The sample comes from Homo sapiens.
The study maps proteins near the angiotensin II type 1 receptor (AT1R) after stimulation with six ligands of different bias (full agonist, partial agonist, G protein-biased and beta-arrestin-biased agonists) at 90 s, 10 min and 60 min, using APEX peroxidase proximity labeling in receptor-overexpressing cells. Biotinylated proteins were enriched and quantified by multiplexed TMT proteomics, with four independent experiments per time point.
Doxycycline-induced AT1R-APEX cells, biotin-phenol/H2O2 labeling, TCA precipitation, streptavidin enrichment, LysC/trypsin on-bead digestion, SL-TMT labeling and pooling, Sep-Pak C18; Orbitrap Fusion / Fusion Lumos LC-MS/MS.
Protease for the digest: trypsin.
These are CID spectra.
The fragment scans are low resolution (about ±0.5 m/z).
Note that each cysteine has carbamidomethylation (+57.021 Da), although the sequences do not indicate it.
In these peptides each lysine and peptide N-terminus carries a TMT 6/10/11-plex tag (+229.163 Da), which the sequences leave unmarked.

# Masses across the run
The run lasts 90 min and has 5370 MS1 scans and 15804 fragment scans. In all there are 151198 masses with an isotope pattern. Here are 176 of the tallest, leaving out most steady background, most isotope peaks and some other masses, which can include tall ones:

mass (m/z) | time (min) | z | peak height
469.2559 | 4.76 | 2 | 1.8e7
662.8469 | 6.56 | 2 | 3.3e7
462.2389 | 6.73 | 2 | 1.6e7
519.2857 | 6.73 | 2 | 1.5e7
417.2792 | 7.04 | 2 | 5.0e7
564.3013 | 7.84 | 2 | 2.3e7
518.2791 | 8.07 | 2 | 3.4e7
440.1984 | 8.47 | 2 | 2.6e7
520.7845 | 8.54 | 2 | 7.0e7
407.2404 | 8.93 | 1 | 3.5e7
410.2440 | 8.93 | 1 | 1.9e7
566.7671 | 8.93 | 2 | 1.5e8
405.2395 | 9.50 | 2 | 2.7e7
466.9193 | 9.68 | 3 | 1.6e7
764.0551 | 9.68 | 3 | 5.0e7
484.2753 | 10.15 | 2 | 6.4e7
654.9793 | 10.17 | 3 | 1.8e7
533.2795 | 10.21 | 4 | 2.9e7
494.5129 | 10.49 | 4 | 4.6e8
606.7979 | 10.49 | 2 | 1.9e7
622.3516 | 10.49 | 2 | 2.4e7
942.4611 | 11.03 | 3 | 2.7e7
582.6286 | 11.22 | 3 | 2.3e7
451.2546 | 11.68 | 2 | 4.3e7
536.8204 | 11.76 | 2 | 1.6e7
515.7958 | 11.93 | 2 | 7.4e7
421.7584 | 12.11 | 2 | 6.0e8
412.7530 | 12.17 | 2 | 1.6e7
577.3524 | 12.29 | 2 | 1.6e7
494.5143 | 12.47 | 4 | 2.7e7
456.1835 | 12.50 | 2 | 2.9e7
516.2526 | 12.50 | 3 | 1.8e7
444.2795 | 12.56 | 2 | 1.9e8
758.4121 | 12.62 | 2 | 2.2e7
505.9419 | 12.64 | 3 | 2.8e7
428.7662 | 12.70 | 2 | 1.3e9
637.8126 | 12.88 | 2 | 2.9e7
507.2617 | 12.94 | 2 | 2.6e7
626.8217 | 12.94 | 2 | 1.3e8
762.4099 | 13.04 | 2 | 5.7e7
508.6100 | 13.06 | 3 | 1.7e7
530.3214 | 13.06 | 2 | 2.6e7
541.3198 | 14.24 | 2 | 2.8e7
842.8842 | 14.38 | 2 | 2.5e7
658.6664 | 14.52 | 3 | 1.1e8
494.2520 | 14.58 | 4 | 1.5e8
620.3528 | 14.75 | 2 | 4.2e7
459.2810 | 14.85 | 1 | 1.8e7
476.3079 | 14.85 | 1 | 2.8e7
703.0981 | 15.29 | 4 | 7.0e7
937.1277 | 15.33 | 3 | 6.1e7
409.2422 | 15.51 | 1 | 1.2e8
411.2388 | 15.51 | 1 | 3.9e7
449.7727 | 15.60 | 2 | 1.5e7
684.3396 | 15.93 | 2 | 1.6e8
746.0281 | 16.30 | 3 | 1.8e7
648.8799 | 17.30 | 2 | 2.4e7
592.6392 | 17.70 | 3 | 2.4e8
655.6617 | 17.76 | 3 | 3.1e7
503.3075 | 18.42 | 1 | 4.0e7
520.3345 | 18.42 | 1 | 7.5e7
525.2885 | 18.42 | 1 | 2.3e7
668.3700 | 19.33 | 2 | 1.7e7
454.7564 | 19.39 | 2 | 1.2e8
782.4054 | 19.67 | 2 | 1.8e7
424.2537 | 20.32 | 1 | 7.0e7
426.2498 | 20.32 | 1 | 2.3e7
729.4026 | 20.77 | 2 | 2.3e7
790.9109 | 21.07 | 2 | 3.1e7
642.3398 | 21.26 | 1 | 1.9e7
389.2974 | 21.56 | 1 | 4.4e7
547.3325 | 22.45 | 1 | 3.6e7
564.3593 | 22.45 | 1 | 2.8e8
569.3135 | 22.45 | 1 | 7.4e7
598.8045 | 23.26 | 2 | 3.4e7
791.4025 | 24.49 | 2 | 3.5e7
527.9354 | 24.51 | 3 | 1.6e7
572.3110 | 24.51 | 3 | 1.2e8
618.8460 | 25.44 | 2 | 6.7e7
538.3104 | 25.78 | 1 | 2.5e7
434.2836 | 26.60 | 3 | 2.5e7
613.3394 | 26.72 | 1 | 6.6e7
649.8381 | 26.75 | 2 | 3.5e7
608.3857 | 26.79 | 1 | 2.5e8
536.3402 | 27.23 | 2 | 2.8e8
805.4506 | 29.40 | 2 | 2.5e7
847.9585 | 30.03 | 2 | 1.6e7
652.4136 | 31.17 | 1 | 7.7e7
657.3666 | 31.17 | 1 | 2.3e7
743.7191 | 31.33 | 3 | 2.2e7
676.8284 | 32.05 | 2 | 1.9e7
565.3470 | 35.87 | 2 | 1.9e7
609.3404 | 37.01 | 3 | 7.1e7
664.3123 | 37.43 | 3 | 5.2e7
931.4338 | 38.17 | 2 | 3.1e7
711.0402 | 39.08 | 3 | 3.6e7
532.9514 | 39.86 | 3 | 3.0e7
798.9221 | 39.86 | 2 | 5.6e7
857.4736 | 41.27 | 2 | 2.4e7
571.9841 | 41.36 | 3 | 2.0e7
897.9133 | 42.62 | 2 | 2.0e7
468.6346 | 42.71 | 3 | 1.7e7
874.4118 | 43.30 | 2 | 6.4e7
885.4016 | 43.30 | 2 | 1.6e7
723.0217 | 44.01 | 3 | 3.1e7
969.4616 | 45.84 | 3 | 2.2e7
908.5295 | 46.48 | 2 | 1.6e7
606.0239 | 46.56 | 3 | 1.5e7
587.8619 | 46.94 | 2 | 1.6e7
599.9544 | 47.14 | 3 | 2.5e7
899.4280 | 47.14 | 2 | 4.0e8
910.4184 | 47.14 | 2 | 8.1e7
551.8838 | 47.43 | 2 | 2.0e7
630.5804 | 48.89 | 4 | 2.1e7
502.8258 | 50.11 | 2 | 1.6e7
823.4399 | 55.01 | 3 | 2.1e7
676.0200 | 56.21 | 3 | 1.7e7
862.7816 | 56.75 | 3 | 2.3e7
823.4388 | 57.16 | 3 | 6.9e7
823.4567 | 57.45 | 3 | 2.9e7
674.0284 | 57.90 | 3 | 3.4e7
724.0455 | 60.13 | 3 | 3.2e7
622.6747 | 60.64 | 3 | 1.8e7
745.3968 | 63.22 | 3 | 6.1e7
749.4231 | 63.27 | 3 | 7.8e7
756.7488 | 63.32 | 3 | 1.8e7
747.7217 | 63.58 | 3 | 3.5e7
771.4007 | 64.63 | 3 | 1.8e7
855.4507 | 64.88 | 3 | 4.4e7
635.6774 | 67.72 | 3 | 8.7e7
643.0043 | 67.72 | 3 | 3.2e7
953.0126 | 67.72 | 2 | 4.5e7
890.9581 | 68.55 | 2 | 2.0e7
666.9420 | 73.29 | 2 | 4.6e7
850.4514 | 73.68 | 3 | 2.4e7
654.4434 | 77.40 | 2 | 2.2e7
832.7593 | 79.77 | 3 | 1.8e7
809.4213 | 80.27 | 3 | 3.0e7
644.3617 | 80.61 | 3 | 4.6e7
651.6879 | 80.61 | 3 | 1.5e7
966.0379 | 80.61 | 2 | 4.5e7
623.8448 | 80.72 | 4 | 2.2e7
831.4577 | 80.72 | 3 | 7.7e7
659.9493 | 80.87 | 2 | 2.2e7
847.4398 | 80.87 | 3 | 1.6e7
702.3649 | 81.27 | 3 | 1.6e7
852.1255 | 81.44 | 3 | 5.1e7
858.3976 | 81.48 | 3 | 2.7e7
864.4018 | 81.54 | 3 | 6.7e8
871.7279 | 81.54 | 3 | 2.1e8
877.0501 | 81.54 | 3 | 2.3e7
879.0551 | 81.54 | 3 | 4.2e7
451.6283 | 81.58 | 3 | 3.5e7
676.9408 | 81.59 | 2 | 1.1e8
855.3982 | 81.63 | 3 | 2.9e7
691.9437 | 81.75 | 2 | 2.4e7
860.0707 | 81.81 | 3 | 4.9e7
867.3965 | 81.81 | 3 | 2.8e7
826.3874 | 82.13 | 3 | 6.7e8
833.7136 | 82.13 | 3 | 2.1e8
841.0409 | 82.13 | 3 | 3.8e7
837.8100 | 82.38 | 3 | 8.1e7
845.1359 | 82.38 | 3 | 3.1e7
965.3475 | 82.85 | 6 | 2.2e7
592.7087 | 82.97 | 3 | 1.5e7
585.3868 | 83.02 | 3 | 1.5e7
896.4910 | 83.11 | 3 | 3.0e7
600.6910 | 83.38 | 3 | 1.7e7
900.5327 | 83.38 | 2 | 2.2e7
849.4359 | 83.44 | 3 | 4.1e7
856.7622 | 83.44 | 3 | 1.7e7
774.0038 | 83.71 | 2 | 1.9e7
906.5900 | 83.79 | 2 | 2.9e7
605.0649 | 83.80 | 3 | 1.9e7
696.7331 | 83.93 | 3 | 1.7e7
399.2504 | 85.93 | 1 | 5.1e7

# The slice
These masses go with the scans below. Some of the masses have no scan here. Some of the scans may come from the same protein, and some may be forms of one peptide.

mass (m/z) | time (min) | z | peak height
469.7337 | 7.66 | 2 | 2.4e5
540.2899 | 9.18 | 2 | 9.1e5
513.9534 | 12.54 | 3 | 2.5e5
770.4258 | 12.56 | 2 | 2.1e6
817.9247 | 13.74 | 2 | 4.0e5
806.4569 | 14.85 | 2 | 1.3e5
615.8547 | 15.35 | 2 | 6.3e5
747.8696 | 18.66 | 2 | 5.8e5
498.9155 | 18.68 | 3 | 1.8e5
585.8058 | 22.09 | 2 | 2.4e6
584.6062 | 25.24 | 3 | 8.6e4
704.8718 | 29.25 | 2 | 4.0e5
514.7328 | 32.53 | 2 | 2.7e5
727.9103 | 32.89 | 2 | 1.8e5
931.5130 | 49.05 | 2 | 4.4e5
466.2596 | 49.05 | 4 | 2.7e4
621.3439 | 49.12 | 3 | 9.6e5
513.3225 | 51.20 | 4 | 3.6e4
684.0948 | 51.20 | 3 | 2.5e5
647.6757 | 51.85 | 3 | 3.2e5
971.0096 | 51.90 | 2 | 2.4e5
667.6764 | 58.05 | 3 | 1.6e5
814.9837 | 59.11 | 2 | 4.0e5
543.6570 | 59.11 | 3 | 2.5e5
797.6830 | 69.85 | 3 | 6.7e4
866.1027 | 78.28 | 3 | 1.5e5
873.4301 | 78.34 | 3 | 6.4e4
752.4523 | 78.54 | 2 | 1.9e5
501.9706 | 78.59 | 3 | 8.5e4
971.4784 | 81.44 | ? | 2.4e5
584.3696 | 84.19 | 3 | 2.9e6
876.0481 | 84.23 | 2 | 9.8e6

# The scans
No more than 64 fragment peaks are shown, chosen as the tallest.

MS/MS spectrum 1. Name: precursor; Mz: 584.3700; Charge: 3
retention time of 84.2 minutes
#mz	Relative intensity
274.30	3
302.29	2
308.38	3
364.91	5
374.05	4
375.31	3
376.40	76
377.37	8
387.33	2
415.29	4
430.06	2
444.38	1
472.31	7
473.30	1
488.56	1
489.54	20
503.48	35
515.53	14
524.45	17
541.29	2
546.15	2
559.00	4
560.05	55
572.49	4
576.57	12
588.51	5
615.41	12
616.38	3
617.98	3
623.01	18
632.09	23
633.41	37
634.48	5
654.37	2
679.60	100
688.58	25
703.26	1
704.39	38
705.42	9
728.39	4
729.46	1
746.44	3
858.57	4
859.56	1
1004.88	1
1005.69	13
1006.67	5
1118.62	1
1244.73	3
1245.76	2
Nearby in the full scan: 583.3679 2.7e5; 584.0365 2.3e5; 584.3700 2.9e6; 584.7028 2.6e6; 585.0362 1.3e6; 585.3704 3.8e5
First choice: LTFIPGFIGSLK
Probability correct: 99%
Alternative assignments: nothing close
Protein: Erbin (ERBIN, Q96RT1)
What each peak is: 374.05 y5²⁺ | 376.40 y1 | 377.37 y1 M+1 | 444.38 b2 | 489.54 y2 | 503.48 b7²⁺ | 515.53 y8-H2O²⁺ | 524.45 y8²⁺ | 560.05 b8²⁺ | 576.57 y3 | 588.51 b9²⁺ | 615.41 y4-H2O | 623.01 b10-H2O²⁺ | 632.09 b10²⁺ | 633.41 y4 | 634.48 y4 M+1 | 654.37 y10²⁺ | 679.60 b11-H2O²⁺ | 688.58 b11²⁺ | 704.39 b4 | 705.42 b4 M+1 | 746.44 y5 | 858.57 b6 | 859.56 b6 M+1 | 1005.69 b7 | 1006.67 b7 M+1 | 1244.73 b10-H2O | 1245.76 b10-H2O M+1

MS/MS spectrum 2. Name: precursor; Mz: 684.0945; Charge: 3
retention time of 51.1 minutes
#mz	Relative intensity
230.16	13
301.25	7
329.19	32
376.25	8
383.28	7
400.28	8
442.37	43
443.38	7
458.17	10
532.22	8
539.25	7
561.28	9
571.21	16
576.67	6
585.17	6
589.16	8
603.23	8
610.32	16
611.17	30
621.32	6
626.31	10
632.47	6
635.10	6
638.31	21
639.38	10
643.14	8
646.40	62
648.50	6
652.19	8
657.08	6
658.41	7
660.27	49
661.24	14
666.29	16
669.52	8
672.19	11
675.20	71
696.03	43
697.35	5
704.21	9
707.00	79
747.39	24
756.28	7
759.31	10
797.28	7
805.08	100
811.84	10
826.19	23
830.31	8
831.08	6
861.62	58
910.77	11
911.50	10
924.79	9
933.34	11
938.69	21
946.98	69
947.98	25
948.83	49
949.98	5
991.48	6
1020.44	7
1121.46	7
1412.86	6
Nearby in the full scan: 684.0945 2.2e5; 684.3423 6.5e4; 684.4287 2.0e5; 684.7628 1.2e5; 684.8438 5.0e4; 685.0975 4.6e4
First choice: VLPVPQKAVPYPQR
Probability correct: 99%
Alternative assignments: nothing close
Protein: Beta-casein (CSN2, P02666, Bos taurus), a common contaminant
What each peak is: 301.25 a1 | 329.19 b1 | 383.28 y3-NH3 | 400.28 y3 | 442.37 b2 | 443.38 b2 M+1 | 539.25 b3 | 611.17 b7²⁺ | 638.31 b4 | 639.38 b4 M+1 | 646.40 b8²⁺ | 658.41 y9²⁺ | 660.27 y5 | 661.24 y5 M+1 | 696.03 b9²⁺ | 707.00 y10²⁺ | 756.28 y11²⁺ | 759.31 y6 | 805.08 y12²⁺ | 826.19 b11²⁺ | 830.31 y7 | 861.62 y13²⁺ | 938.69 b13²⁺ | 1412.86 y10

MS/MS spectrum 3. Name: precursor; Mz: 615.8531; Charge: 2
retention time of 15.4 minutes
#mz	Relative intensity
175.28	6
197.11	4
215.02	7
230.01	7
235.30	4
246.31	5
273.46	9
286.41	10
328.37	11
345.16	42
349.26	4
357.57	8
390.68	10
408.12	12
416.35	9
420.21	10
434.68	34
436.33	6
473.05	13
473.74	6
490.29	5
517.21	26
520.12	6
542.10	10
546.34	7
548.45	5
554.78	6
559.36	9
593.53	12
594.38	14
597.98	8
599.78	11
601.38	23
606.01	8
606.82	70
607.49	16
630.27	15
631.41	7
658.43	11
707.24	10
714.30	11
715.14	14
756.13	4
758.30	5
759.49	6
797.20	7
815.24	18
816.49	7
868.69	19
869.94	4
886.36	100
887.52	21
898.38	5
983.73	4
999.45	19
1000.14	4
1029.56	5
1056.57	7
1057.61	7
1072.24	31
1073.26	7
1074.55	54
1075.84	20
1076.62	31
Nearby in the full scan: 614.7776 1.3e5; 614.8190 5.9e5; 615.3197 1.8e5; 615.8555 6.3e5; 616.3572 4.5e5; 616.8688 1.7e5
First choice: DQQITALGR
Probability correct: 99%
Alternative assignments: nothing close
Protein: PAS domain-containing serine/threonine-protein kinase (PASK, Q96RG2)
What each peak is: 215.02 y2-NH3 | 345.16 y3 | 434.68 y8-H2O²⁺ | 473.05 b2 | 517.21 y5 | 606.82 prec-H2O²⁺ | 630.27 y6 | 631.41 y6 M+1 | 714.30 b4 | 758.30 y7 | 815.24 b5 | 886.36 y8 | 887.52 y8 M+1 | 999.45 b7 | 1056.57 b8

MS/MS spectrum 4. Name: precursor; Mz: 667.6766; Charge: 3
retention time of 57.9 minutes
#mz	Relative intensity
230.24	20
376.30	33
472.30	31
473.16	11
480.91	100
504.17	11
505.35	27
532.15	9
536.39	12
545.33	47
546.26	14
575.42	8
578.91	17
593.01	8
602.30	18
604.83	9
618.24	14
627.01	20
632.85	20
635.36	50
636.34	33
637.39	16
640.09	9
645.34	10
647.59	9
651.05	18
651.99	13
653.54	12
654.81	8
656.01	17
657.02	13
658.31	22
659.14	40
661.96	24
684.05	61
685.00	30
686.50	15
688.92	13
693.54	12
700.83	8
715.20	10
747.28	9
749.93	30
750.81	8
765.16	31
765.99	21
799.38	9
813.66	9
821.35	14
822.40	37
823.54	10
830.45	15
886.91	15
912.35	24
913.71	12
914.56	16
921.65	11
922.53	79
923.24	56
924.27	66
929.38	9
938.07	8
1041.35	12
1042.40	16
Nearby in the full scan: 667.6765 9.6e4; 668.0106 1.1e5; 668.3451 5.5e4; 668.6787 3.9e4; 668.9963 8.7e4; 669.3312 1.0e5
First choice: LETLPEEMGDMQK with a sodium ion in place of a proton (+21.982 Da); the site is not settled
Probability correct: 90%
Alternative assignments: nothing close
Protein: Erbin (ERBIN, Q96RT1)
What each peak is: 376.30 y1 | 472.30 b2 | 473.16 b2 M+1 | 504.17 y2 | 545.33 a3 or y7²⁺ | 635.36 y3 | 658.31 y9²⁺ | 661.96 prec-H2O³⁺ | 684.05 b10²⁺ | 686.50 b4 | 765.16 y11²⁺ | 813.66 b12²⁺

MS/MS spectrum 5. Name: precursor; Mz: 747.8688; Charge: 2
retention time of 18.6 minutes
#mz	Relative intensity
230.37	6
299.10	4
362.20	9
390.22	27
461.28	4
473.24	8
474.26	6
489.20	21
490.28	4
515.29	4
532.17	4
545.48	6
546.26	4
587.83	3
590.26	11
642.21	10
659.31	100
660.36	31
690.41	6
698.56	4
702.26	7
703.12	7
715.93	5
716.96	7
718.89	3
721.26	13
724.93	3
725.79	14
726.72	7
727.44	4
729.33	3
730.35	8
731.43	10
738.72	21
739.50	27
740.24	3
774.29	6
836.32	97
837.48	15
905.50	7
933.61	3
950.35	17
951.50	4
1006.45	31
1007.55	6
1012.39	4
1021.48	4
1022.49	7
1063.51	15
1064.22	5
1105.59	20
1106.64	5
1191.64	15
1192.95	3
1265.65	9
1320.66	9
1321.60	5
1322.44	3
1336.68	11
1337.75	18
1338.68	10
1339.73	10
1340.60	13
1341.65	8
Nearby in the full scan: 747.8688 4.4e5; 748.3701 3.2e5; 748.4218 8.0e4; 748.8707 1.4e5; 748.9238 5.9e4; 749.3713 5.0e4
First choice: CVTMDNLQER
Probability correct: 99%
Alternative assignments: nothing close
Protein: SLIT-ROBO Rho GTPase-activating protein 2 (SRGAP2, O75044)
What each peak is: 362.20 a1 | 390.22 b1 | 461.28 a2 | 489.20 b2 | 490.28 b2 M+1 | 590.26 b3 | 642.21 y5-NH3 | 659.31 y5 | 660.36 y5 M+1 | 721.26 b4 | 738.72 prec-H2O²⁺ | 774.29 y6 | 836.32 b5 | 837.48 b5 M+1 | 905.50 y7 | 950.35 b6 | 951.50 b6 M+1 | 1006.45 y8 | 1007.55 y8 M+1 | 1063.51 b7 | 1105.59 y9 | 1106.64 y9 M+1 | 1191.64 b8 | 1320.66 b9 | 1321.60 b9 M+1

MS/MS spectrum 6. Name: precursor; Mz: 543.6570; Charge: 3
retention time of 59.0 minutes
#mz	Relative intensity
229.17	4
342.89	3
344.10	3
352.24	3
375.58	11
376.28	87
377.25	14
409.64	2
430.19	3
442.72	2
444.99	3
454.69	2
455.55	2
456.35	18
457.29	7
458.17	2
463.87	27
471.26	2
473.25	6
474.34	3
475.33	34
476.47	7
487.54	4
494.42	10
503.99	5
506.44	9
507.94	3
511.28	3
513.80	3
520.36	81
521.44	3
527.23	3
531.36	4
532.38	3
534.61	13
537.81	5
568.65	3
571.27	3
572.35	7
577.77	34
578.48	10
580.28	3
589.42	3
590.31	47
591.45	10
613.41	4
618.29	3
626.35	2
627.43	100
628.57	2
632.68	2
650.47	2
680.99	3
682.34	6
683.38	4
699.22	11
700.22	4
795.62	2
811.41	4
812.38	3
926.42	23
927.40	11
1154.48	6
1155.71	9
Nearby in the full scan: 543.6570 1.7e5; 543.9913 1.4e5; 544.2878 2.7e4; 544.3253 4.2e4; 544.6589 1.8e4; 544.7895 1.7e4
First choice: LLPEEDLDVK
Probability correct: 99%
Alternative assignments: nothing close
Protein: Mitotic checkpoint serine/threonine-protein kinase BUB1 beta (BUB1B, O60566)
What each peak is: 376.28 y1 | 377.25 y1 M+1 | 409.64 y5²⁺ | 456.35 b2 | 463.87 b6²⁺ | 475.33 y2 | 476.47 y2 M+1 | 511.28 b7-H2O²⁺ | 520.36 b7²⁺ | 572.35 y3-H2O | 577.77 b8²⁺ | 590.31 y3 | 591.45 y3 M+1 | 618.29 b9-H2O²⁺ | 627.43 b9²⁺ | 682.34 b4 | 811.41 b5 | 926.42 b6 | 927.40 b6 M+1 | 1154.48 b8

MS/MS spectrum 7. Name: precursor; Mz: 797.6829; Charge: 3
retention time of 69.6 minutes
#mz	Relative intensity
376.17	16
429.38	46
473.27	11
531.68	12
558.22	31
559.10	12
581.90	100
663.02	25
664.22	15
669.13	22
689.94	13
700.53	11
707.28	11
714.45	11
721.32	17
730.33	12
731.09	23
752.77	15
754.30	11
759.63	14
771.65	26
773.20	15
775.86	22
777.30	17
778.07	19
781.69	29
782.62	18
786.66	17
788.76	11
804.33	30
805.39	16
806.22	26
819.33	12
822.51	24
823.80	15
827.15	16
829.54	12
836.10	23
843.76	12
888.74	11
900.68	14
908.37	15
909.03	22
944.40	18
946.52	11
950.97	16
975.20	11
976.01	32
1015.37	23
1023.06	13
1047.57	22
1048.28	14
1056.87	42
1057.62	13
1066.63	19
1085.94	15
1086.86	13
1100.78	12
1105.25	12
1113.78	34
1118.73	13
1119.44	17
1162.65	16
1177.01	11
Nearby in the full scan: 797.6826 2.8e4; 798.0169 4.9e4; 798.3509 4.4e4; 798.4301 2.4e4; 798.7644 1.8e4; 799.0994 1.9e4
First choice: AQPYDPNFYDETYDYGGF
Probability correct: 99%
Alternative assignments: nothing close
Protein: Heterogeneous nuclear ribonucleoprotein K (HNRNPK, P61978)
What each peak is: 429.38 b2 | 558.22 y5 | 559.10 y5 M+1 | 581.90 b8²⁺ | 721.32 y6 | 804.33 b5 | 805.39 b5 M+1 | 822.51 y7 | 836.10 b12²⁺ | 975.20 b14²⁺ | 1056.87 b15²⁺ | 1113.78 b17²⁺ | 1162.65 b8

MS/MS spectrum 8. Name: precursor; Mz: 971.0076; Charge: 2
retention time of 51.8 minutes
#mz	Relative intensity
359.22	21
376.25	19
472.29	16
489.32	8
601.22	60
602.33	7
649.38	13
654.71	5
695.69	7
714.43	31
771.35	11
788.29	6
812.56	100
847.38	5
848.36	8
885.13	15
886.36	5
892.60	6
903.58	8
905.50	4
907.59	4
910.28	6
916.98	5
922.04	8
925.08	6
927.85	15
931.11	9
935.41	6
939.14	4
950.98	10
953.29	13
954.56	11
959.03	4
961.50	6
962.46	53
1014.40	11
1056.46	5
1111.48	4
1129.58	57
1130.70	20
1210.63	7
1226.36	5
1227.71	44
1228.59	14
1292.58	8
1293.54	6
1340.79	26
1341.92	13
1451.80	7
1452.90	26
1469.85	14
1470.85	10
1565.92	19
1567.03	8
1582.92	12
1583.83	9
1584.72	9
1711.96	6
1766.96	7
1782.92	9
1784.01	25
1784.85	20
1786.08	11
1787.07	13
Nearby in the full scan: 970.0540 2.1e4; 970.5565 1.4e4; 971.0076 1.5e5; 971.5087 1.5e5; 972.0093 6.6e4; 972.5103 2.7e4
First choice: EIELGNEDYCIK
Probability correct: 99%
Alternative assignments: nothing close
Protein: Mitotic checkpoint serine/threonine-protein kinase BUB1 beta (BUB1B, O60566)
What each peak is: 359.22 b1 | 376.25 y1 | 472.29 b2 | 489.32 y2 | 601.22 b3 | 602.33 b3 M+1 | 649.38 y3 | 714.43 b4 | 771.35 b5 | 812.56 y4 | 962.46 prec-H2O²⁺ | 1014.40 b7 | 1056.46 y6 | 1111.48 b8-H2O | 1129.58 b8 | 1130.70 b8 M+1 | 1210.63 y8-NH3 | 1227.71 y8 | 1228.59 y8 M+1 | 1292.58 b9 | 1293.54 b9 M+1 | 1340.79 y9 | 1341.92 y9 M+1 | 1451.80 y10-H2O | 1452.90 b10 or y10-NH3 | 1469.85 y10 | 1470.85 y10 M+1 | 1565.92 b11 or y11-NH3 | 1582.92 y11 | 1583.83 y11 M+1

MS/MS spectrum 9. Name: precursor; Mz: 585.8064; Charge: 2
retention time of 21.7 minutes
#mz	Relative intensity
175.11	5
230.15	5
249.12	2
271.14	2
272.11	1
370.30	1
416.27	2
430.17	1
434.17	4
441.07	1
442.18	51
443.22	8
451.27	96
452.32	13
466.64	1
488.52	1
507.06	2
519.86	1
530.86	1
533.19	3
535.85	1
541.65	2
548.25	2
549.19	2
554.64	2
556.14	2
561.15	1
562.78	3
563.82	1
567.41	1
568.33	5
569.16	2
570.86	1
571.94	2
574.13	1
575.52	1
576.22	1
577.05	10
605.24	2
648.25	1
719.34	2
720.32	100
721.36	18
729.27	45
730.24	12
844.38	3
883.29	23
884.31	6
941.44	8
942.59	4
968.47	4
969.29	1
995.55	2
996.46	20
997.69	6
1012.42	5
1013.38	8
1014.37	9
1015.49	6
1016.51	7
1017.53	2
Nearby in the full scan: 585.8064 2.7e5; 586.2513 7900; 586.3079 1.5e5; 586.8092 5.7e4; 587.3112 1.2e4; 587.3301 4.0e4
First choice: PDYDYLR
Probability correct: 99%
Alternative assignments: nothing close
Protein: Casein kinase I isoform gamma-3 (CSNK1G3, Q9Y6M4) (or a close relative)
What each peak is: 175.11 y1 | 271.14 y2-NH3 | 434.17 y3-NH3 | 442.18 b2 | 443.22 b2 M+1 | 451.27 y3 | 452.32 y3 M+1 | 577.05 prec-H2O²⁺ | 720.32 b4 | 721.36 b4 M+1 | 729.27 y5 | 730.24 y5 M+1 | 844.38 y6 | 883.29 b5 | 884.31 b5 M+1 | 968.47 a6 | 996.46 b6

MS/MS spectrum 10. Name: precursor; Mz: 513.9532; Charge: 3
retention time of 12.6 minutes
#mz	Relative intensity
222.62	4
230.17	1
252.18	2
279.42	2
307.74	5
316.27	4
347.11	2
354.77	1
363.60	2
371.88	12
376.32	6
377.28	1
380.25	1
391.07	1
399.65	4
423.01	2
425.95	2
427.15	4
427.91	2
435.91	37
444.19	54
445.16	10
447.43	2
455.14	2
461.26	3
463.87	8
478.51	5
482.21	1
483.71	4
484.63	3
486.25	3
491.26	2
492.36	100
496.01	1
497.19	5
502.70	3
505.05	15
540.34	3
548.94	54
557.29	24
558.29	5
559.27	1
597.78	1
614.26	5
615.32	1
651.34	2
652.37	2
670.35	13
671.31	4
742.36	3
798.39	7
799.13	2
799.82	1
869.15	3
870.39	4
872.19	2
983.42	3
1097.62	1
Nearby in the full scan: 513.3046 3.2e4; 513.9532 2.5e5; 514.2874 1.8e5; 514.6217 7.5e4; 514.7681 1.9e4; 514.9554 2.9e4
First choice: QQQQQLLPGDR
Probability correct: 99%
Alternative assignments: nothing close
Protein: Misshapen-like kinase 1 (MINK1, Q8N4C8)
What each peak is: 222.62 y4²⁺ | 347.11 y3 | 371.88 b4²⁺ | 399.65 y7²⁺ | 435.91 b5²⁺ | 444.19 y4 | 445.16 y4 M+1 | 463.87 y8²⁺ | 486.25 b2 | 492.36 b6²⁺ | 548.94 b7²⁺ | 557.29 y5 | 558.29 y5 M+1 | 614.26 b3 | 615.32 b3 M+1 | 652.37 y6-H2O | 670.35 y6 | 671.31 y6 M+1 | 742.36 b4 | 798.39 y7 | 870.39 b5 | 983.42 b6

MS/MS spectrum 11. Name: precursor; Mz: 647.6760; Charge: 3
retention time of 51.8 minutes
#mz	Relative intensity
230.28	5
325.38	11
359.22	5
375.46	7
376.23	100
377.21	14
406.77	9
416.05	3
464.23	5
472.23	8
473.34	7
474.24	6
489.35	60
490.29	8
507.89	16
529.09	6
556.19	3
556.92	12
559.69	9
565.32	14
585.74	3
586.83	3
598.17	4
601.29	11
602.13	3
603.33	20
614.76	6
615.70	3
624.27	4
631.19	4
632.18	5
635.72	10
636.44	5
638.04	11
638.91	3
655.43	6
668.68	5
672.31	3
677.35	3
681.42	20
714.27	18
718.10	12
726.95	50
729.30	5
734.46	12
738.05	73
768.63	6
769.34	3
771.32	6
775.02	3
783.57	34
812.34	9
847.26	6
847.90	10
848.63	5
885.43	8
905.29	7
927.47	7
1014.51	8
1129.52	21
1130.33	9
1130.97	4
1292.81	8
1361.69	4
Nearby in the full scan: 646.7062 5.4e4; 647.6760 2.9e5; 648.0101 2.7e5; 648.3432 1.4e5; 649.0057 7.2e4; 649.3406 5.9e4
The same neutral mass as scan 8, at another charge and at about the same time. The peaks in common include scan 8's b3, b4, b5, b7, b8, y1, y2 and y4.
First choice: EIELGNEDYCIK
Probability correct: 99%
Alternative assignments: nothing close
Protein: Mitotic checkpoint serine/threonine-protein kinase BUB1 beta (BUB1B, O60566)
What each peak is: 325.38 y3²⁺ | 376.23 y1 | 377.21 y1 M+1 | 406.77 y4²⁺ | 464.23 y5²⁺ | 472.23 b2 | 489.35 y2 | 490.29 y2 M+1 | 507.89 b7²⁺ | 556.19 b8-H2O²⁺ | 565.32 b8²⁺ | 585.74 y7²⁺ | 601.29 b3 | 602.13 b3 M+1 | 638.04 b9-H2O²⁺ | 714.27 b4 | 726.95 b10²⁺ | 771.32 b5 | 783.57 b11²⁺ | 812.34 y4 | 885.43 b6 | 927.47 y5 | 1014.51 b7 | 1129.52 b8 | 1130.33 b8 M+1

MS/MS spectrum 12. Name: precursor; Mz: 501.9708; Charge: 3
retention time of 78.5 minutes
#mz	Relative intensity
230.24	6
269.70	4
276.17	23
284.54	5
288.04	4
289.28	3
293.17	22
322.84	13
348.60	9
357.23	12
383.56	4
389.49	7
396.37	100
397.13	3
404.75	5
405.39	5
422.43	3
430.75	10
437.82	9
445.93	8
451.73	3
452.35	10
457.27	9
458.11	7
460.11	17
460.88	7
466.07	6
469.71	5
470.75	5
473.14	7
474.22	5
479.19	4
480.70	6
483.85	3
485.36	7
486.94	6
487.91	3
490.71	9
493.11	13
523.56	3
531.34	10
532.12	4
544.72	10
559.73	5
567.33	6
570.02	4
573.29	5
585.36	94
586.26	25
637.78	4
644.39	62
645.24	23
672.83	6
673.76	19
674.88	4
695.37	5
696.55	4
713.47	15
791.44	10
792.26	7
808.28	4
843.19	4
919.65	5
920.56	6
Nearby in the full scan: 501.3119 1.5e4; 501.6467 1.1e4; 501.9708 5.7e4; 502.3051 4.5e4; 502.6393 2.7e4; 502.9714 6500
First choice: VAMLFQPTVLR
Probability correct: 99%
Alternative assignments: nothing close
Protein: Immunoglobulin-like domain-containing receptor 2 (ILDR2, Q71H61)
What each peak is: 293.17 y5²⁺ | 322.84 b4²⁺ | 357.23 y6²⁺ | 396.37 b5²⁺ | 430.75 y7²⁺ | 460.11 b6²⁺ | 531.34 b3 | 585.36 y5 | 586.26 y5 M+1 | 644.39 b4 | 645.24 b4 M+1 | 713.47 y6 | 791.44 b5 | 792.26 b5 M+1 | 919.65 b6

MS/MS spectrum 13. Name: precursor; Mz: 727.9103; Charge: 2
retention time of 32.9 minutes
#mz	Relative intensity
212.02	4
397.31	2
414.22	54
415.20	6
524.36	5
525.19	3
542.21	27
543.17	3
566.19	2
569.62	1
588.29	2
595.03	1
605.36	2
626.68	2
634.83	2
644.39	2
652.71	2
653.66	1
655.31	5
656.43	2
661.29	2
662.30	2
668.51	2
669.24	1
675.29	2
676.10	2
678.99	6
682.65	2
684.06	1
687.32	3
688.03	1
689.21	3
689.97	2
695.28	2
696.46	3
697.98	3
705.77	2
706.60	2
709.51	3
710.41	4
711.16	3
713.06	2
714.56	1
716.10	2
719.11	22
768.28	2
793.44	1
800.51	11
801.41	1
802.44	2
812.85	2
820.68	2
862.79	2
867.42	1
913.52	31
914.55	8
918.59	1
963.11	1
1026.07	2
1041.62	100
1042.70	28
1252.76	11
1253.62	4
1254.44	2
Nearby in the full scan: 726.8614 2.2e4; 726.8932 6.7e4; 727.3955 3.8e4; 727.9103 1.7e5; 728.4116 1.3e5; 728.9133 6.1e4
First choice: QTEVLLQPNPS
Probability correct: 99%
Alternative assignments: nothing close
Protein: Endophilin-B2 (SH3GLB2, Q9NR46)
What each peak is: 414.22 y4 | 415.20 y4 M+1 | 524.36 y5-H2O | 542.21 y5 | 543.17 y5 M+1 | 655.31 y6 | 656.43 y6 M+1 | 687.32 b4 | 719.11 prec-H2O²⁺ | 800.51 b5 | 801.41 b5 M+1 | 913.52 b6 | 914.55 b6 M+1 | 1041.62 b7 | 1042.70 b7 M+1 | 1252.76 b9 | 1253.62 b9 M+1

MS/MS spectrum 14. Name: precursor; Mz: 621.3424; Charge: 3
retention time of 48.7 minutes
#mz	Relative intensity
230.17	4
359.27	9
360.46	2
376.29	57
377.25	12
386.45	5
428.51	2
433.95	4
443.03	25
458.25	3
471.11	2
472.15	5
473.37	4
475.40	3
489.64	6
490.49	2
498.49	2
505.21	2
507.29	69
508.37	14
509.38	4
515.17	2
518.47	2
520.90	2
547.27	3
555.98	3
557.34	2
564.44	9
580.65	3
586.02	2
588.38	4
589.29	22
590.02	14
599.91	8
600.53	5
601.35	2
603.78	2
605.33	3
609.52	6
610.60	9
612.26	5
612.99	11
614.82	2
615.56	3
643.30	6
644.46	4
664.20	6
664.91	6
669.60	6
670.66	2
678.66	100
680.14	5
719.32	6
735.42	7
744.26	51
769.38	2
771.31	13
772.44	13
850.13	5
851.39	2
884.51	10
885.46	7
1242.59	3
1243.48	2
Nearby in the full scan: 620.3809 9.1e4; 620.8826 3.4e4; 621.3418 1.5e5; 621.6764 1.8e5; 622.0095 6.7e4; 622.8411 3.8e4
First choice: EVGQQLQDDLMK
Probability correct: 99%
Alternative assignments: nothing close
Protein: SLIT-ROBO Rho GTPase-activating protein 2 (SRGAP2, O75044) (or a close relative)
What each peak is: 359.27 b1 or y1-NH3 | 376.29 y1 | 377.25 y1 M+1 | 443.03 b6²⁺ | 458.25 b2 | 507.29 y2 | 508.37 y2 M+1 | 564.44 b8²⁺ | 610.60 y8²⁺ | 612.99 b9-H2O²⁺ | 643.30 b4 | 678.66 b10²⁺ | 735.42 y4 | 744.26 b11²⁺ | 771.31 b5 | 884.51 b6 | 1242.59 b9 | 1243.48 b9 M+1

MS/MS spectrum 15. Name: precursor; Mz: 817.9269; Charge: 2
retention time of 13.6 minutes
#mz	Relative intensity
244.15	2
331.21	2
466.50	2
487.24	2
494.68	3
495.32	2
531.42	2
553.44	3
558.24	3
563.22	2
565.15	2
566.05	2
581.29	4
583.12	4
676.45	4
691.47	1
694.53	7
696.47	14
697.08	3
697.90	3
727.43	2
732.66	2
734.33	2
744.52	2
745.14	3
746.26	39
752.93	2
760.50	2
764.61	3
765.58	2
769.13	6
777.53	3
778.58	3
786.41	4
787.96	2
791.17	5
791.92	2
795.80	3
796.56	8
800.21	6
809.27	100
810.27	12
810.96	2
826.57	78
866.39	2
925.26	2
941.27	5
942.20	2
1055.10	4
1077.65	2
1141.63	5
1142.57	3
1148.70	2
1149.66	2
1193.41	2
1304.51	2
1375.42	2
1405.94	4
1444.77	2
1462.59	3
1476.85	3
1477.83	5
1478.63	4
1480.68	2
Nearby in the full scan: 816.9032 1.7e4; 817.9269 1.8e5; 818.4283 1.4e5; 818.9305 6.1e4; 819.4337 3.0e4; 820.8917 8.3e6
First choice: TYSIDGPNASRPQ
Probability correct: 99%
Alternative assignments: nothing close
Protein: Erbin (ERBIN, Q96RT1)
What each peak is: 244.15 y2 | 331.21 b1 | 487.24 y4 | 553.44 a3 | 558.24 y5 | 581.29 b3 | 676.45 b4-H2O | 694.53 b4 | 696.47 b11²⁺ | 826.57 y8 | 866.39 b6 | 1077.65 b8 | 1141.63 y11 | 1142.57 y11 M+1 | 1148.70 b9 | 1149.66 b9 M+1 | 1304.51 y12

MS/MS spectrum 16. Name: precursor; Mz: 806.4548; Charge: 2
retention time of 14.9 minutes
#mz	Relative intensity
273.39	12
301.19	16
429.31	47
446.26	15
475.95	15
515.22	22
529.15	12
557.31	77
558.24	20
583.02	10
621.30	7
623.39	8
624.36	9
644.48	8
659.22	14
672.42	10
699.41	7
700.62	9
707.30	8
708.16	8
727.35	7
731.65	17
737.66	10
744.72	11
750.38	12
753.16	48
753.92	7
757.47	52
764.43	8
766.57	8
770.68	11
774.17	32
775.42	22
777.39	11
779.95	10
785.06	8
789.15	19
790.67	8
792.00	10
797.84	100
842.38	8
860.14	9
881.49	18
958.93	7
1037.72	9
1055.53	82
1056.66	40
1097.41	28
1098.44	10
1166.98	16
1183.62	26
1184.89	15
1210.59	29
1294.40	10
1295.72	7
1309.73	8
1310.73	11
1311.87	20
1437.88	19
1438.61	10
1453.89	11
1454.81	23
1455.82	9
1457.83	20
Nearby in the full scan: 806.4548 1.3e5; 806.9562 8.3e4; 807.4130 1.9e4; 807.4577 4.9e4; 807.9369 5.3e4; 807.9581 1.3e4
First choice: AQQPVQSELVQR
Probability correct: 99%
Alternative assignments: nothing close
Protein: SLIT-ROBO Rho GTPase-activating protein 2 (SRGAP2, O75044) (or a close relative)
What each peak is: 273.39 a1 | 301.19 b1 | 429.31 b2 | 515.22 y4 | 529.15 a3 | 557.31 b3 | 558.24 b3 M+1 | 644.48 y5 | 753.16 b5 | 797.84 prec-H2O²⁺ | 842.38 y7-NH3 | 881.49 b6 | 1055.53 y9 | 1056.66 y9 M+1 | 1097.41 b8 | 1098.44 b8 M+1 | 1183.62 y10 | 1210.59 b9 | 1309.73 b10 | 1311.87 y11 | 1437.88 b11

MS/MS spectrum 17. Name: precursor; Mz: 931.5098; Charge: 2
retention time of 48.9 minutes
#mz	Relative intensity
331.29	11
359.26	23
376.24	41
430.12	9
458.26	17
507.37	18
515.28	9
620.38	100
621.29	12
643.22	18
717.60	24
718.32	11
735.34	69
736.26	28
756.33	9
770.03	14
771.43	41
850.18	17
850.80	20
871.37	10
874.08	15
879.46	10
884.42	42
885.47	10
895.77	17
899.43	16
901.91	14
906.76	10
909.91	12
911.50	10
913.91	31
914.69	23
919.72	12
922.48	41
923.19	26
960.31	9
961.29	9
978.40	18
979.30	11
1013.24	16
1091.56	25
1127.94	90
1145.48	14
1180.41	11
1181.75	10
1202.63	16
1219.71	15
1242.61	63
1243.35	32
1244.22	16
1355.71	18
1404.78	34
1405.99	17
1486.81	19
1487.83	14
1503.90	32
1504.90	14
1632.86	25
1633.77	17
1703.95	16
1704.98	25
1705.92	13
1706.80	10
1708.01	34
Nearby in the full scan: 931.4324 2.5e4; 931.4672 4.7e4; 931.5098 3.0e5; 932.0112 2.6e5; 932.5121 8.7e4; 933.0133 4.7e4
Same neutral mass as scan 14, in a different charge state and at about the same time. Shared peaks include that scan's b2, b4, b5, b6, b9, y1, y2 and y4.
First choice: EVGQQLQDDLMK
Probability correct: 99%
Alternative assignments: nothing close
Protein: SLIT-ROBO Rho GTPase-activating protein 2 (SRGAP2, O75044) (or a close relative)
What each peak is: 331.29 a1 | 359.26 b1 | 376.24 y1 | 458.26 b2 | 507.37 y2 | 515.28 b3 | 620.38 y3 | 621.29 y3 M+1 | 643.22 b4 | 718.32 y4-NH3 | 735.34 y4 | 736.26 y4 M+1 | 771.43 b5 | 884.42 b6 | 885.47 b6 M+1 | 922.48 prec-H2O²⁺ | 978.40 y6 | 979.30 y6 M+1 | 1091.56 y7 | 1202.63 y8-NH3 | 1219.71 y8 | 1242.61 b9 | 1355.71 b10 | 1404.78 y10 | 1486.81 b11 or y11-NH3 | 1503.90 y11 | 1504.90 y11 M+1

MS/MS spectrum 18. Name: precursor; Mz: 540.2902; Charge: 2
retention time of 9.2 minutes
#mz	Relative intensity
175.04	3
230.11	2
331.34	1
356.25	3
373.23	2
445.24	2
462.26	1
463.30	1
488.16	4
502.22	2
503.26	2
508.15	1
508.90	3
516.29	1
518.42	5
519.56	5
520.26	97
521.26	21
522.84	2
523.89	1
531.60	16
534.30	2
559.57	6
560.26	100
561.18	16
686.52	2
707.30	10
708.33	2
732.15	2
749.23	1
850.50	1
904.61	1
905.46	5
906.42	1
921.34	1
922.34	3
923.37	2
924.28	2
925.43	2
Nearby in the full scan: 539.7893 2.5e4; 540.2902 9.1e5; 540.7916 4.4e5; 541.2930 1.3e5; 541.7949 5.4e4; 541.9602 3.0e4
First choice: TNDFPTR
Probability correct: 99%
Alternative assignments: nothing close
Protein: Immunoglobulin-like domain-containing receptor 2 (ILDR2, Q71H61)
What each peak is: 175.04 y1 | 356.25 y3-NH3 | 373.23 y3 | 520.26 y4 | 521.26 y4 M+1 | 531.60 prec-H2O²⁺ | 560.26 b3 | 561.18 b3 M+1 | 707.30 b4 | 708.33 b4 M+1 | 905.46 b6 | 906.42 b6 M+1

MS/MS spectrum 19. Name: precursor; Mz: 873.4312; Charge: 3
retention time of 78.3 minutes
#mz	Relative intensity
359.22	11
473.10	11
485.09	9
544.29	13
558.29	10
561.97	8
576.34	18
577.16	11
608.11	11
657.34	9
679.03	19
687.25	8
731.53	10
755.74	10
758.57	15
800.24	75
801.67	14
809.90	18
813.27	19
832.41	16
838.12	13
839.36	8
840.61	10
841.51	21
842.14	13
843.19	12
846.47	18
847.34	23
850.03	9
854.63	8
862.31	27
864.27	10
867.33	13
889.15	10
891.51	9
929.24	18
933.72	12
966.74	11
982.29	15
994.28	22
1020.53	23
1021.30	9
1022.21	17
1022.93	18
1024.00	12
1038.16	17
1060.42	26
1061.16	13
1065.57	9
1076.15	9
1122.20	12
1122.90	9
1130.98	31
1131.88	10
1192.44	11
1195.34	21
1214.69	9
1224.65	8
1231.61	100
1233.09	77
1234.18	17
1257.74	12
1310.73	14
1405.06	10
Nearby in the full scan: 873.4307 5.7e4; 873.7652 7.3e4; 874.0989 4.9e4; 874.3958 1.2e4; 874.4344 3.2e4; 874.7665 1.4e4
First choice: unknown

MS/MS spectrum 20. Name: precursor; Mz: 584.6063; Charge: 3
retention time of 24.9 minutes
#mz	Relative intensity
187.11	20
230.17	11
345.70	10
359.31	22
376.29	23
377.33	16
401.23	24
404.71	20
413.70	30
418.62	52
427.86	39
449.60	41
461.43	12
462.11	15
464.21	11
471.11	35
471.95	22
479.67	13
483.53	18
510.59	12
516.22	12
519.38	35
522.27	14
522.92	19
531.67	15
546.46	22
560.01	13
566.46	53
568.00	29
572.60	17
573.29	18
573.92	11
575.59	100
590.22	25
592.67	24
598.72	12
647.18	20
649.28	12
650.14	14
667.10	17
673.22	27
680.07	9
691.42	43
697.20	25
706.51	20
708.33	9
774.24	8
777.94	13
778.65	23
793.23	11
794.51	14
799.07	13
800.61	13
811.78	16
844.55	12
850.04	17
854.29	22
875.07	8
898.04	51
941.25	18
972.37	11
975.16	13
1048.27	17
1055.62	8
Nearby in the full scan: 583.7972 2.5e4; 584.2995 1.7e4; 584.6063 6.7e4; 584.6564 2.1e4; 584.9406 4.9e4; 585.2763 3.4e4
First choice: VFNTYSNEDYDR
Probability correct: 98%
Alternative assignments: nothing close
Protein: Neurabin-1 (PPP1R9A, Q9ULJ8)
What each peak is: 427.86 b5²⁺ | 449.60 y7²⁺ | 471.11 b6²⁺ | 519.38 b7-H2O²⁺ | 568.00 y4 | 590.22 b3 | 592.67 b8²⁺ | 650.14 b9²⁺ | 673.22 b4-H2O | 691.42 b4 | 697.20 y5 | 854.29 b5 | 898.04 y7 | 941.25 b6

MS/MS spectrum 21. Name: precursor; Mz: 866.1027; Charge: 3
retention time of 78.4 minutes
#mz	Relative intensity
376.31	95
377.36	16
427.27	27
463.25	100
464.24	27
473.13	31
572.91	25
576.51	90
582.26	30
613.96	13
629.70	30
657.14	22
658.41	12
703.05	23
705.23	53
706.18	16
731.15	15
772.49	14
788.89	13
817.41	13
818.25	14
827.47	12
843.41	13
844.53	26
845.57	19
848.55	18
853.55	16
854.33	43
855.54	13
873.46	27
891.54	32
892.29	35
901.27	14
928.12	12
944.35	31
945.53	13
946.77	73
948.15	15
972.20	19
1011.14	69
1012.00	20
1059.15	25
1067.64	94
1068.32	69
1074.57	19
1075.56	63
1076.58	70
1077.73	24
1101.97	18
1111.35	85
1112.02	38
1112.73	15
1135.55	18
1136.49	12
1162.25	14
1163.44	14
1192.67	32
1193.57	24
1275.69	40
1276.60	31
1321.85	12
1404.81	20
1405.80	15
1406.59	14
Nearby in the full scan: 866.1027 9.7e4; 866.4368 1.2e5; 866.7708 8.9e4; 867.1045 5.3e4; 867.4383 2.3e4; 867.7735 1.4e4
First choice: EGGALSEAMSLEGDEWELSK
Probability correct: 99%
Alternative assignments: nothing close
Protein: Mitotic checkpoint serine/threonine-protein kinase BUB1 beta (BUB1B, O60566)
What each peak is: 376.31 y1 | 377.36 y1 M+1 | 463.25 y2 | 464.24 y2 M+1 | 572.91 b10-H2O²⁺ | 576.51 y3 | 703.05 b12²⁺ | 788.89 b14²⁺ | 844.53 b15-H2O²⁺ | 853.55 b15²⁺ or y13-H2O²⁺ | 873.46 b7 | 891.54 y5 | 946.77 b16²⁺ | 1011.14 b17²⁺ | 1067.64 b18²⁺ | 1075.56 b9 | 1111.35 b19²⁺ | 1135.55 y7 | 1136.49 y7 M+1 | 1192.67 y8 | 1193.57 y8 M+1 | 1275.69 b11 | 1276.60 b11 M+1 | 1404.81 b12 | 1405.80 b12 M+1

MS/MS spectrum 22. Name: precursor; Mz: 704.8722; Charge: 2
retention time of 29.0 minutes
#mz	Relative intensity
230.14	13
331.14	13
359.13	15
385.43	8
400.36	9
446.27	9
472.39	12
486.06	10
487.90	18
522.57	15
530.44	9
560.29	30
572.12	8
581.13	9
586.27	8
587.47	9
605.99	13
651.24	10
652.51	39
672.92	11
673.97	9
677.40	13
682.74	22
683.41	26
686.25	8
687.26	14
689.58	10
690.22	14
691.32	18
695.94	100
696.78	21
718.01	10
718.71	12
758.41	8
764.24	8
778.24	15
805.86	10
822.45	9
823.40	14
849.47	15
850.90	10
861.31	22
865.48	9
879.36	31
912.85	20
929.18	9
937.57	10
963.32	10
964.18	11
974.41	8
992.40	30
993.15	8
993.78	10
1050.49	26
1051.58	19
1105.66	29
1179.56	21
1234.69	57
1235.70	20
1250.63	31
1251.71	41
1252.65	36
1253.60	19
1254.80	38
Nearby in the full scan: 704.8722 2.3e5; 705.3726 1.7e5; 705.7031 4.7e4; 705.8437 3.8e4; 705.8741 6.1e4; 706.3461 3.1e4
First choice: ESNMSTLLER
Probability correct: 99%
Alternative assignments: nothing close
Protein: Mitotic checkpoint serine/threonine-protein kinase BUB1 beta (BUB1B, O60566)
What each peak is: 331.14 a1 | 359.13 b1 | 446.27 b2 | 530.44 y4 | 560.29 b3 | 691.32 b4 | 695.94 prec-H2O²⁺ | 778.24 b5 | 849.47 y7 | 861.31 b6-H2O | 879.36 b6 | 974.41 b7-H2O | 992.40 b7 | 1050.49 y9 | 1051.58 y9 M+1 | 1105.66 b8 | 1234.69 b9 | 1235.70 b9 M+1

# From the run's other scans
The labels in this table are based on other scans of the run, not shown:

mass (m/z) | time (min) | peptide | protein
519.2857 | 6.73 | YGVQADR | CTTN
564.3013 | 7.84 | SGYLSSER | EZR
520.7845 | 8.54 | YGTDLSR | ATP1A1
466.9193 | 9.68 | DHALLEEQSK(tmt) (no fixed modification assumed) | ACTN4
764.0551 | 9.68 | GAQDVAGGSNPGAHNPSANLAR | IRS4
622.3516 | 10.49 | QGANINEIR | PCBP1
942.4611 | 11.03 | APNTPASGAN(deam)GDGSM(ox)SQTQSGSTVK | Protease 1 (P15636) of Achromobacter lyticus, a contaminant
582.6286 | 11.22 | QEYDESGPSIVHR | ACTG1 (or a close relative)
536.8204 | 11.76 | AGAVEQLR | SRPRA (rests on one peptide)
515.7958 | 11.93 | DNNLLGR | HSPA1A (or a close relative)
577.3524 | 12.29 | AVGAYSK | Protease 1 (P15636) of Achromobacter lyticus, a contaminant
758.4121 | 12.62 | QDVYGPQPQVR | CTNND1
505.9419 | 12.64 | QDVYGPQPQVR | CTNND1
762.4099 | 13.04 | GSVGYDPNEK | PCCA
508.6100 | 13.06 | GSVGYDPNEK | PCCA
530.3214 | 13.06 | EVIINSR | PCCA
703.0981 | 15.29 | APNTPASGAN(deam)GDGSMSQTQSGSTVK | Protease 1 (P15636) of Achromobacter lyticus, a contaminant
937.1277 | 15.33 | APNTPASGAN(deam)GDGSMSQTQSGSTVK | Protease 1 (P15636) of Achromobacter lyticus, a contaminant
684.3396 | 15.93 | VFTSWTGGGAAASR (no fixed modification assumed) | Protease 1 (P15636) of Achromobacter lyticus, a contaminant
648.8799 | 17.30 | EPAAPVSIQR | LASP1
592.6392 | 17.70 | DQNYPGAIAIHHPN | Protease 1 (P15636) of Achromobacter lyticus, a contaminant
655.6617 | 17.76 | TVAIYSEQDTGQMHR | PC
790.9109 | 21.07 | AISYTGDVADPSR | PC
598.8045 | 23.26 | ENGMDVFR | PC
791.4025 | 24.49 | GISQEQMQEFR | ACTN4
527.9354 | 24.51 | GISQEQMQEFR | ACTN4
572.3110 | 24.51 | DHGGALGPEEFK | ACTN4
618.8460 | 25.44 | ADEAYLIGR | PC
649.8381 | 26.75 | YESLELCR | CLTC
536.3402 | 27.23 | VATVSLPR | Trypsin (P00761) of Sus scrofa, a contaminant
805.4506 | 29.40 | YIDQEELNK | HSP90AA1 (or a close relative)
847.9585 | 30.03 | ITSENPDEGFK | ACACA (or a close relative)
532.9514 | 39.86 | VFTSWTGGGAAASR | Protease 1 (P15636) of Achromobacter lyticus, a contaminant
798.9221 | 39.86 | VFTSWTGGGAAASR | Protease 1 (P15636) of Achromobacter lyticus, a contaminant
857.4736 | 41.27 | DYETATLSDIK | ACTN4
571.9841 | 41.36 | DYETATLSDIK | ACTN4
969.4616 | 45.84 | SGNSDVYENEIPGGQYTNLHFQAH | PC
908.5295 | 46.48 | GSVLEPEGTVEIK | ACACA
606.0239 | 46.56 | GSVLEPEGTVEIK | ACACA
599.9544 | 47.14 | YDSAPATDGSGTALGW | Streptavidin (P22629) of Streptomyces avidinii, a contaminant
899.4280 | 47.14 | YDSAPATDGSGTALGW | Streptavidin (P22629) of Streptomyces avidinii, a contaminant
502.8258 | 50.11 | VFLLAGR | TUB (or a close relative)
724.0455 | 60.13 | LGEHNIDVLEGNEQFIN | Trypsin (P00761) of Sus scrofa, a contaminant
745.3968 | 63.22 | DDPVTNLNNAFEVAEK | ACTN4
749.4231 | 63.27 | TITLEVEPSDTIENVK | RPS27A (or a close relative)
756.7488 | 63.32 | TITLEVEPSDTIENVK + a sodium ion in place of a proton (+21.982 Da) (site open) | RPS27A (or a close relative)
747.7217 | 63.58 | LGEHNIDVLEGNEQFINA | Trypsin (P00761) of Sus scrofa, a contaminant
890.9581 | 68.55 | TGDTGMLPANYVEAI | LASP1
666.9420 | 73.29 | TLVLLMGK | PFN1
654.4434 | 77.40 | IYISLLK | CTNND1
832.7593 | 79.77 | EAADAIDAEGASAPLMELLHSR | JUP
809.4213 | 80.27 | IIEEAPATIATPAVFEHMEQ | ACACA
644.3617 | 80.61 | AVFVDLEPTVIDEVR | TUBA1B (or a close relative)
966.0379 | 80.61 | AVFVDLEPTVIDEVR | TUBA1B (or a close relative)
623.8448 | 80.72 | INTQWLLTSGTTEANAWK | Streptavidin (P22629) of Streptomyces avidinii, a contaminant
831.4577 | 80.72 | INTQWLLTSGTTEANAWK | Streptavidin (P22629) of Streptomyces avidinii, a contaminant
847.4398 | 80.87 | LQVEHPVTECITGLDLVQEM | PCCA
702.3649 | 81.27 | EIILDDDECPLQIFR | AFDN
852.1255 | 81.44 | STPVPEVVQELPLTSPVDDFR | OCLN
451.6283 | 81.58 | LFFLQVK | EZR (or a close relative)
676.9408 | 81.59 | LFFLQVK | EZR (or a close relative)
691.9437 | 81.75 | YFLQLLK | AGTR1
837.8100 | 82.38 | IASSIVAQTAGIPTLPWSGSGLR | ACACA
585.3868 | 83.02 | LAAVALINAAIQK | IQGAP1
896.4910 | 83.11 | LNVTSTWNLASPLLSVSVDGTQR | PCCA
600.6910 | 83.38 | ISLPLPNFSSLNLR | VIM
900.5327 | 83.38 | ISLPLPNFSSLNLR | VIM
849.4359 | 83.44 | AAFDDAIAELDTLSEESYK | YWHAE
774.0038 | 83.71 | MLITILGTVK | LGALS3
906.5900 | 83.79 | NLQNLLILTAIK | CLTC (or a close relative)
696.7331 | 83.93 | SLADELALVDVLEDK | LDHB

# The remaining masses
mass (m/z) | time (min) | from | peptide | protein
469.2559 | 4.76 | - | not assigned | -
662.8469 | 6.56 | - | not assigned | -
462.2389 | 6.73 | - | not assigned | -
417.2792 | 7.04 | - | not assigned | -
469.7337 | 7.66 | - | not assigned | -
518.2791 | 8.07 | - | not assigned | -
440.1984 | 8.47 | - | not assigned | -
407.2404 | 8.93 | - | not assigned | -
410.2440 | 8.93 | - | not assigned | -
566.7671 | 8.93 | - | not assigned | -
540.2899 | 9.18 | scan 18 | TNDFPTR | ILDR2
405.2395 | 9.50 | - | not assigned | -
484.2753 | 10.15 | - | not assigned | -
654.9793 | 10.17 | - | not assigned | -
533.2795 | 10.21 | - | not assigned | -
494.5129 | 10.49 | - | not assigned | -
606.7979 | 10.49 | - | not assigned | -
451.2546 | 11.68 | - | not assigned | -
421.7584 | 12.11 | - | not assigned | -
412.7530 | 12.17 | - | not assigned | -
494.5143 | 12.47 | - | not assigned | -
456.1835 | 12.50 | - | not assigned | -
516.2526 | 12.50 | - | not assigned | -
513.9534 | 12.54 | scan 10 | QQQQQLLPGDR | MINK1
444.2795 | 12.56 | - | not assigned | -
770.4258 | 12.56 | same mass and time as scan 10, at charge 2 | QQQQQLLPGDR | MINK1
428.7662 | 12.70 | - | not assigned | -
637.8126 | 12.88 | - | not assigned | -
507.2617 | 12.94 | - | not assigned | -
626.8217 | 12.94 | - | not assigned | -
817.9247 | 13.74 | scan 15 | TYSIDGPNASRPQ | ERBIN
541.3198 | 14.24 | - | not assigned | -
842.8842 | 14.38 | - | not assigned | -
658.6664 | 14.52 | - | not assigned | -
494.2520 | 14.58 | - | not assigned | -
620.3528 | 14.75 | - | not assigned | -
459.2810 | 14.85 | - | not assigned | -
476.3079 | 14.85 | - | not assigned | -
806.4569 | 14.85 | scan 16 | AQQPVQSELVQR | SRGAP2 (or a close relative)
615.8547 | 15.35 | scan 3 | DQQITALGR | PASK
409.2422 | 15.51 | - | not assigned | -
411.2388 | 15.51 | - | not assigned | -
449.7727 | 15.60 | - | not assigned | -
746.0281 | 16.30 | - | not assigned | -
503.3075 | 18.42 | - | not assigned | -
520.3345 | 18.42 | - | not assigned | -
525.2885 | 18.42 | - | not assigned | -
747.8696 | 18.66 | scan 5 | CVTMDNLQER | SRGAP2
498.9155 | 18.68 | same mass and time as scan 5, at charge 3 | CVTMDNLQER | SRGAP2
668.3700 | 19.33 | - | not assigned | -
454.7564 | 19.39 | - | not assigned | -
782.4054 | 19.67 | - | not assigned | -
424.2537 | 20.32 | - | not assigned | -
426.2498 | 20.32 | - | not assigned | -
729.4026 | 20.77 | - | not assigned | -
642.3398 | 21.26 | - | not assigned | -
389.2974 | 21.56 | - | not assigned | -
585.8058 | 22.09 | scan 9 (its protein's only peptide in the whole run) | PDYDYLR | CSNK1G3 (or a close relative) (rests on one peptide)
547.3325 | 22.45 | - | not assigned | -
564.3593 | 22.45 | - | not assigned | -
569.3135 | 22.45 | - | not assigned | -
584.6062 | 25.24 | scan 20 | VFNTYSNEDYDR | PPP1R9A
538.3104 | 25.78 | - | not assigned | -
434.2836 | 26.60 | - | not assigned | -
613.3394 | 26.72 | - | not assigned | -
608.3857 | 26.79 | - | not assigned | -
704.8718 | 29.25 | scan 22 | ESNMSTLLER | BUB1B
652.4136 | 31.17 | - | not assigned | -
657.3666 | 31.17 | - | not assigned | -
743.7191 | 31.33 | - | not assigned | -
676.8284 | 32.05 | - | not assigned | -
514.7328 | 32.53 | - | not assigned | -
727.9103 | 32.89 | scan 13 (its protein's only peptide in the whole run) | QTEVLLQPNPS | SH3GLB2 (rests on one peptide)
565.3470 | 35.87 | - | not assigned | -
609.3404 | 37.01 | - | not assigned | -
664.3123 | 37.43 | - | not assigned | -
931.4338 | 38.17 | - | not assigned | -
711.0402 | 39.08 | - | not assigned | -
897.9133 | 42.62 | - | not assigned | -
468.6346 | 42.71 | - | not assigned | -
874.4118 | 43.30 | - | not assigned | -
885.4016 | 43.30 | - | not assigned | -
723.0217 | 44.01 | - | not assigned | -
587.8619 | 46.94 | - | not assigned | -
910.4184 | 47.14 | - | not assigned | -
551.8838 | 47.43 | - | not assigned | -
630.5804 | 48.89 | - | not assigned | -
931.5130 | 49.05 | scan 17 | EVGQQLQDDLMK | SRGAP2 (or a close relative)
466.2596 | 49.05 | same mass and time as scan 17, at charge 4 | EVGQQLQDDLMK | SRGAP2 (or a close relative)
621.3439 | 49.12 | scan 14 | EVGQQLQDDLMK | SRGAP2 (or a close relative)
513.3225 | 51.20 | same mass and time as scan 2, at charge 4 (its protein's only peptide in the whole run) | VLPVPQKAVPYPQR | CSN2 of Bos taurus, a contaminant (rests on one peptide)
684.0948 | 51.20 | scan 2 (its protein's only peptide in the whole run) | VLPVPQKAVPYPQR | CSN2 of Bos taurus, a contaminant (rests on one peptide)
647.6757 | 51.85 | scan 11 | EIELGNEDYCIK | BUB1B
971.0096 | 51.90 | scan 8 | EIELGNEDYCIK | BUB1B
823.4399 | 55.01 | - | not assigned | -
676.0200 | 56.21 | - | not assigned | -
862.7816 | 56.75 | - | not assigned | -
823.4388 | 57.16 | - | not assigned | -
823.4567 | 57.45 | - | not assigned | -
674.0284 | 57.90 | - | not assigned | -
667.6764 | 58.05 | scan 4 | LETLPEEMGDMQK with a sodium ion in place of a proton (+21.982 Da) (unlocalised) | ERBIN
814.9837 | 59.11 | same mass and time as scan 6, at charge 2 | LLPEEDLDVK | BUB1B
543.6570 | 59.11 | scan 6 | LLPEEDLDVK | BUB1B
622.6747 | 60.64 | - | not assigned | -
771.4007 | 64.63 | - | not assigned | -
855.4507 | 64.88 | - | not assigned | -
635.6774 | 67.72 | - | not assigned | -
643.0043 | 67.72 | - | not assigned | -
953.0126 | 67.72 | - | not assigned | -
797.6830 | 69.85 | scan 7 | AQPYDPNFYDETYDYGGF | HNRNPK
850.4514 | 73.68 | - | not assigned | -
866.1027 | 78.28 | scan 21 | EGGALSEAMSLEGDEWELSK | BUB1B
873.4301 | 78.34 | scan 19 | not assigned | -
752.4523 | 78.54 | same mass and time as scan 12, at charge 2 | VAMLFQPTVLR | ILDR2
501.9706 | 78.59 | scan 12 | VAMLFQPTVLR | ILDR2
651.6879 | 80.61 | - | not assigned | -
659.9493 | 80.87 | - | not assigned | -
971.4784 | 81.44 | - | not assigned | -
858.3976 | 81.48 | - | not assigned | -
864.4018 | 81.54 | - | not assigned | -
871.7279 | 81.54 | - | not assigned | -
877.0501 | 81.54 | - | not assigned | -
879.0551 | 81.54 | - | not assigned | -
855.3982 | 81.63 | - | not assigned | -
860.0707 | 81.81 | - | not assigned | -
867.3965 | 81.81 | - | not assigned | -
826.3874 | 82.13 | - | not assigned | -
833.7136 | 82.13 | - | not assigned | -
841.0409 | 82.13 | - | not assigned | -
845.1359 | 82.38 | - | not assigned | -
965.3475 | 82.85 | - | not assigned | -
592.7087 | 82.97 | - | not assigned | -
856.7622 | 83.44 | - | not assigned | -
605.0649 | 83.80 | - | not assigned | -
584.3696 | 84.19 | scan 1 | LTFIPGFIGSLK | ERBIN
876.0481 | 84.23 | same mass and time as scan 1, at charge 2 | LTFIPGFIGSLK | ERBIN
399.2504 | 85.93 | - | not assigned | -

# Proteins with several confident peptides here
- Scans 1, 4 and 15: 3 peptides of Erbin (ERBIN, Q96RT1). These scans cover residues 219-230, 357-369 and 1131-1143 of its 1412 residues.
- Scans 5, 14, 16 and 17: 3 peptides of SLIT-ROBO Rho GTPase-activating protein 2 (SRGAP2, O75044). These scans cover residues 144-155, 358-369 and 588-597 of its 1071 residues. 2 of the peptides could also come from a close relative.
- Scans 6, 8, 11, 21 and 22: 4 peptides of Mitotic checkpoint serine/threonine-protein kinase BUB1 beta (BUB1B, O60566). These scans cover residues 7-26, 95-104, 638-647 and 758-769 of its 1050 residues.
- Scans 12 and 18: 2 peptides of Immunoglobulin-like domain-containing receptor 2 (ILDR2, Q71H61). These scans cover residues 31-41 and 628-634 of its 639 residues.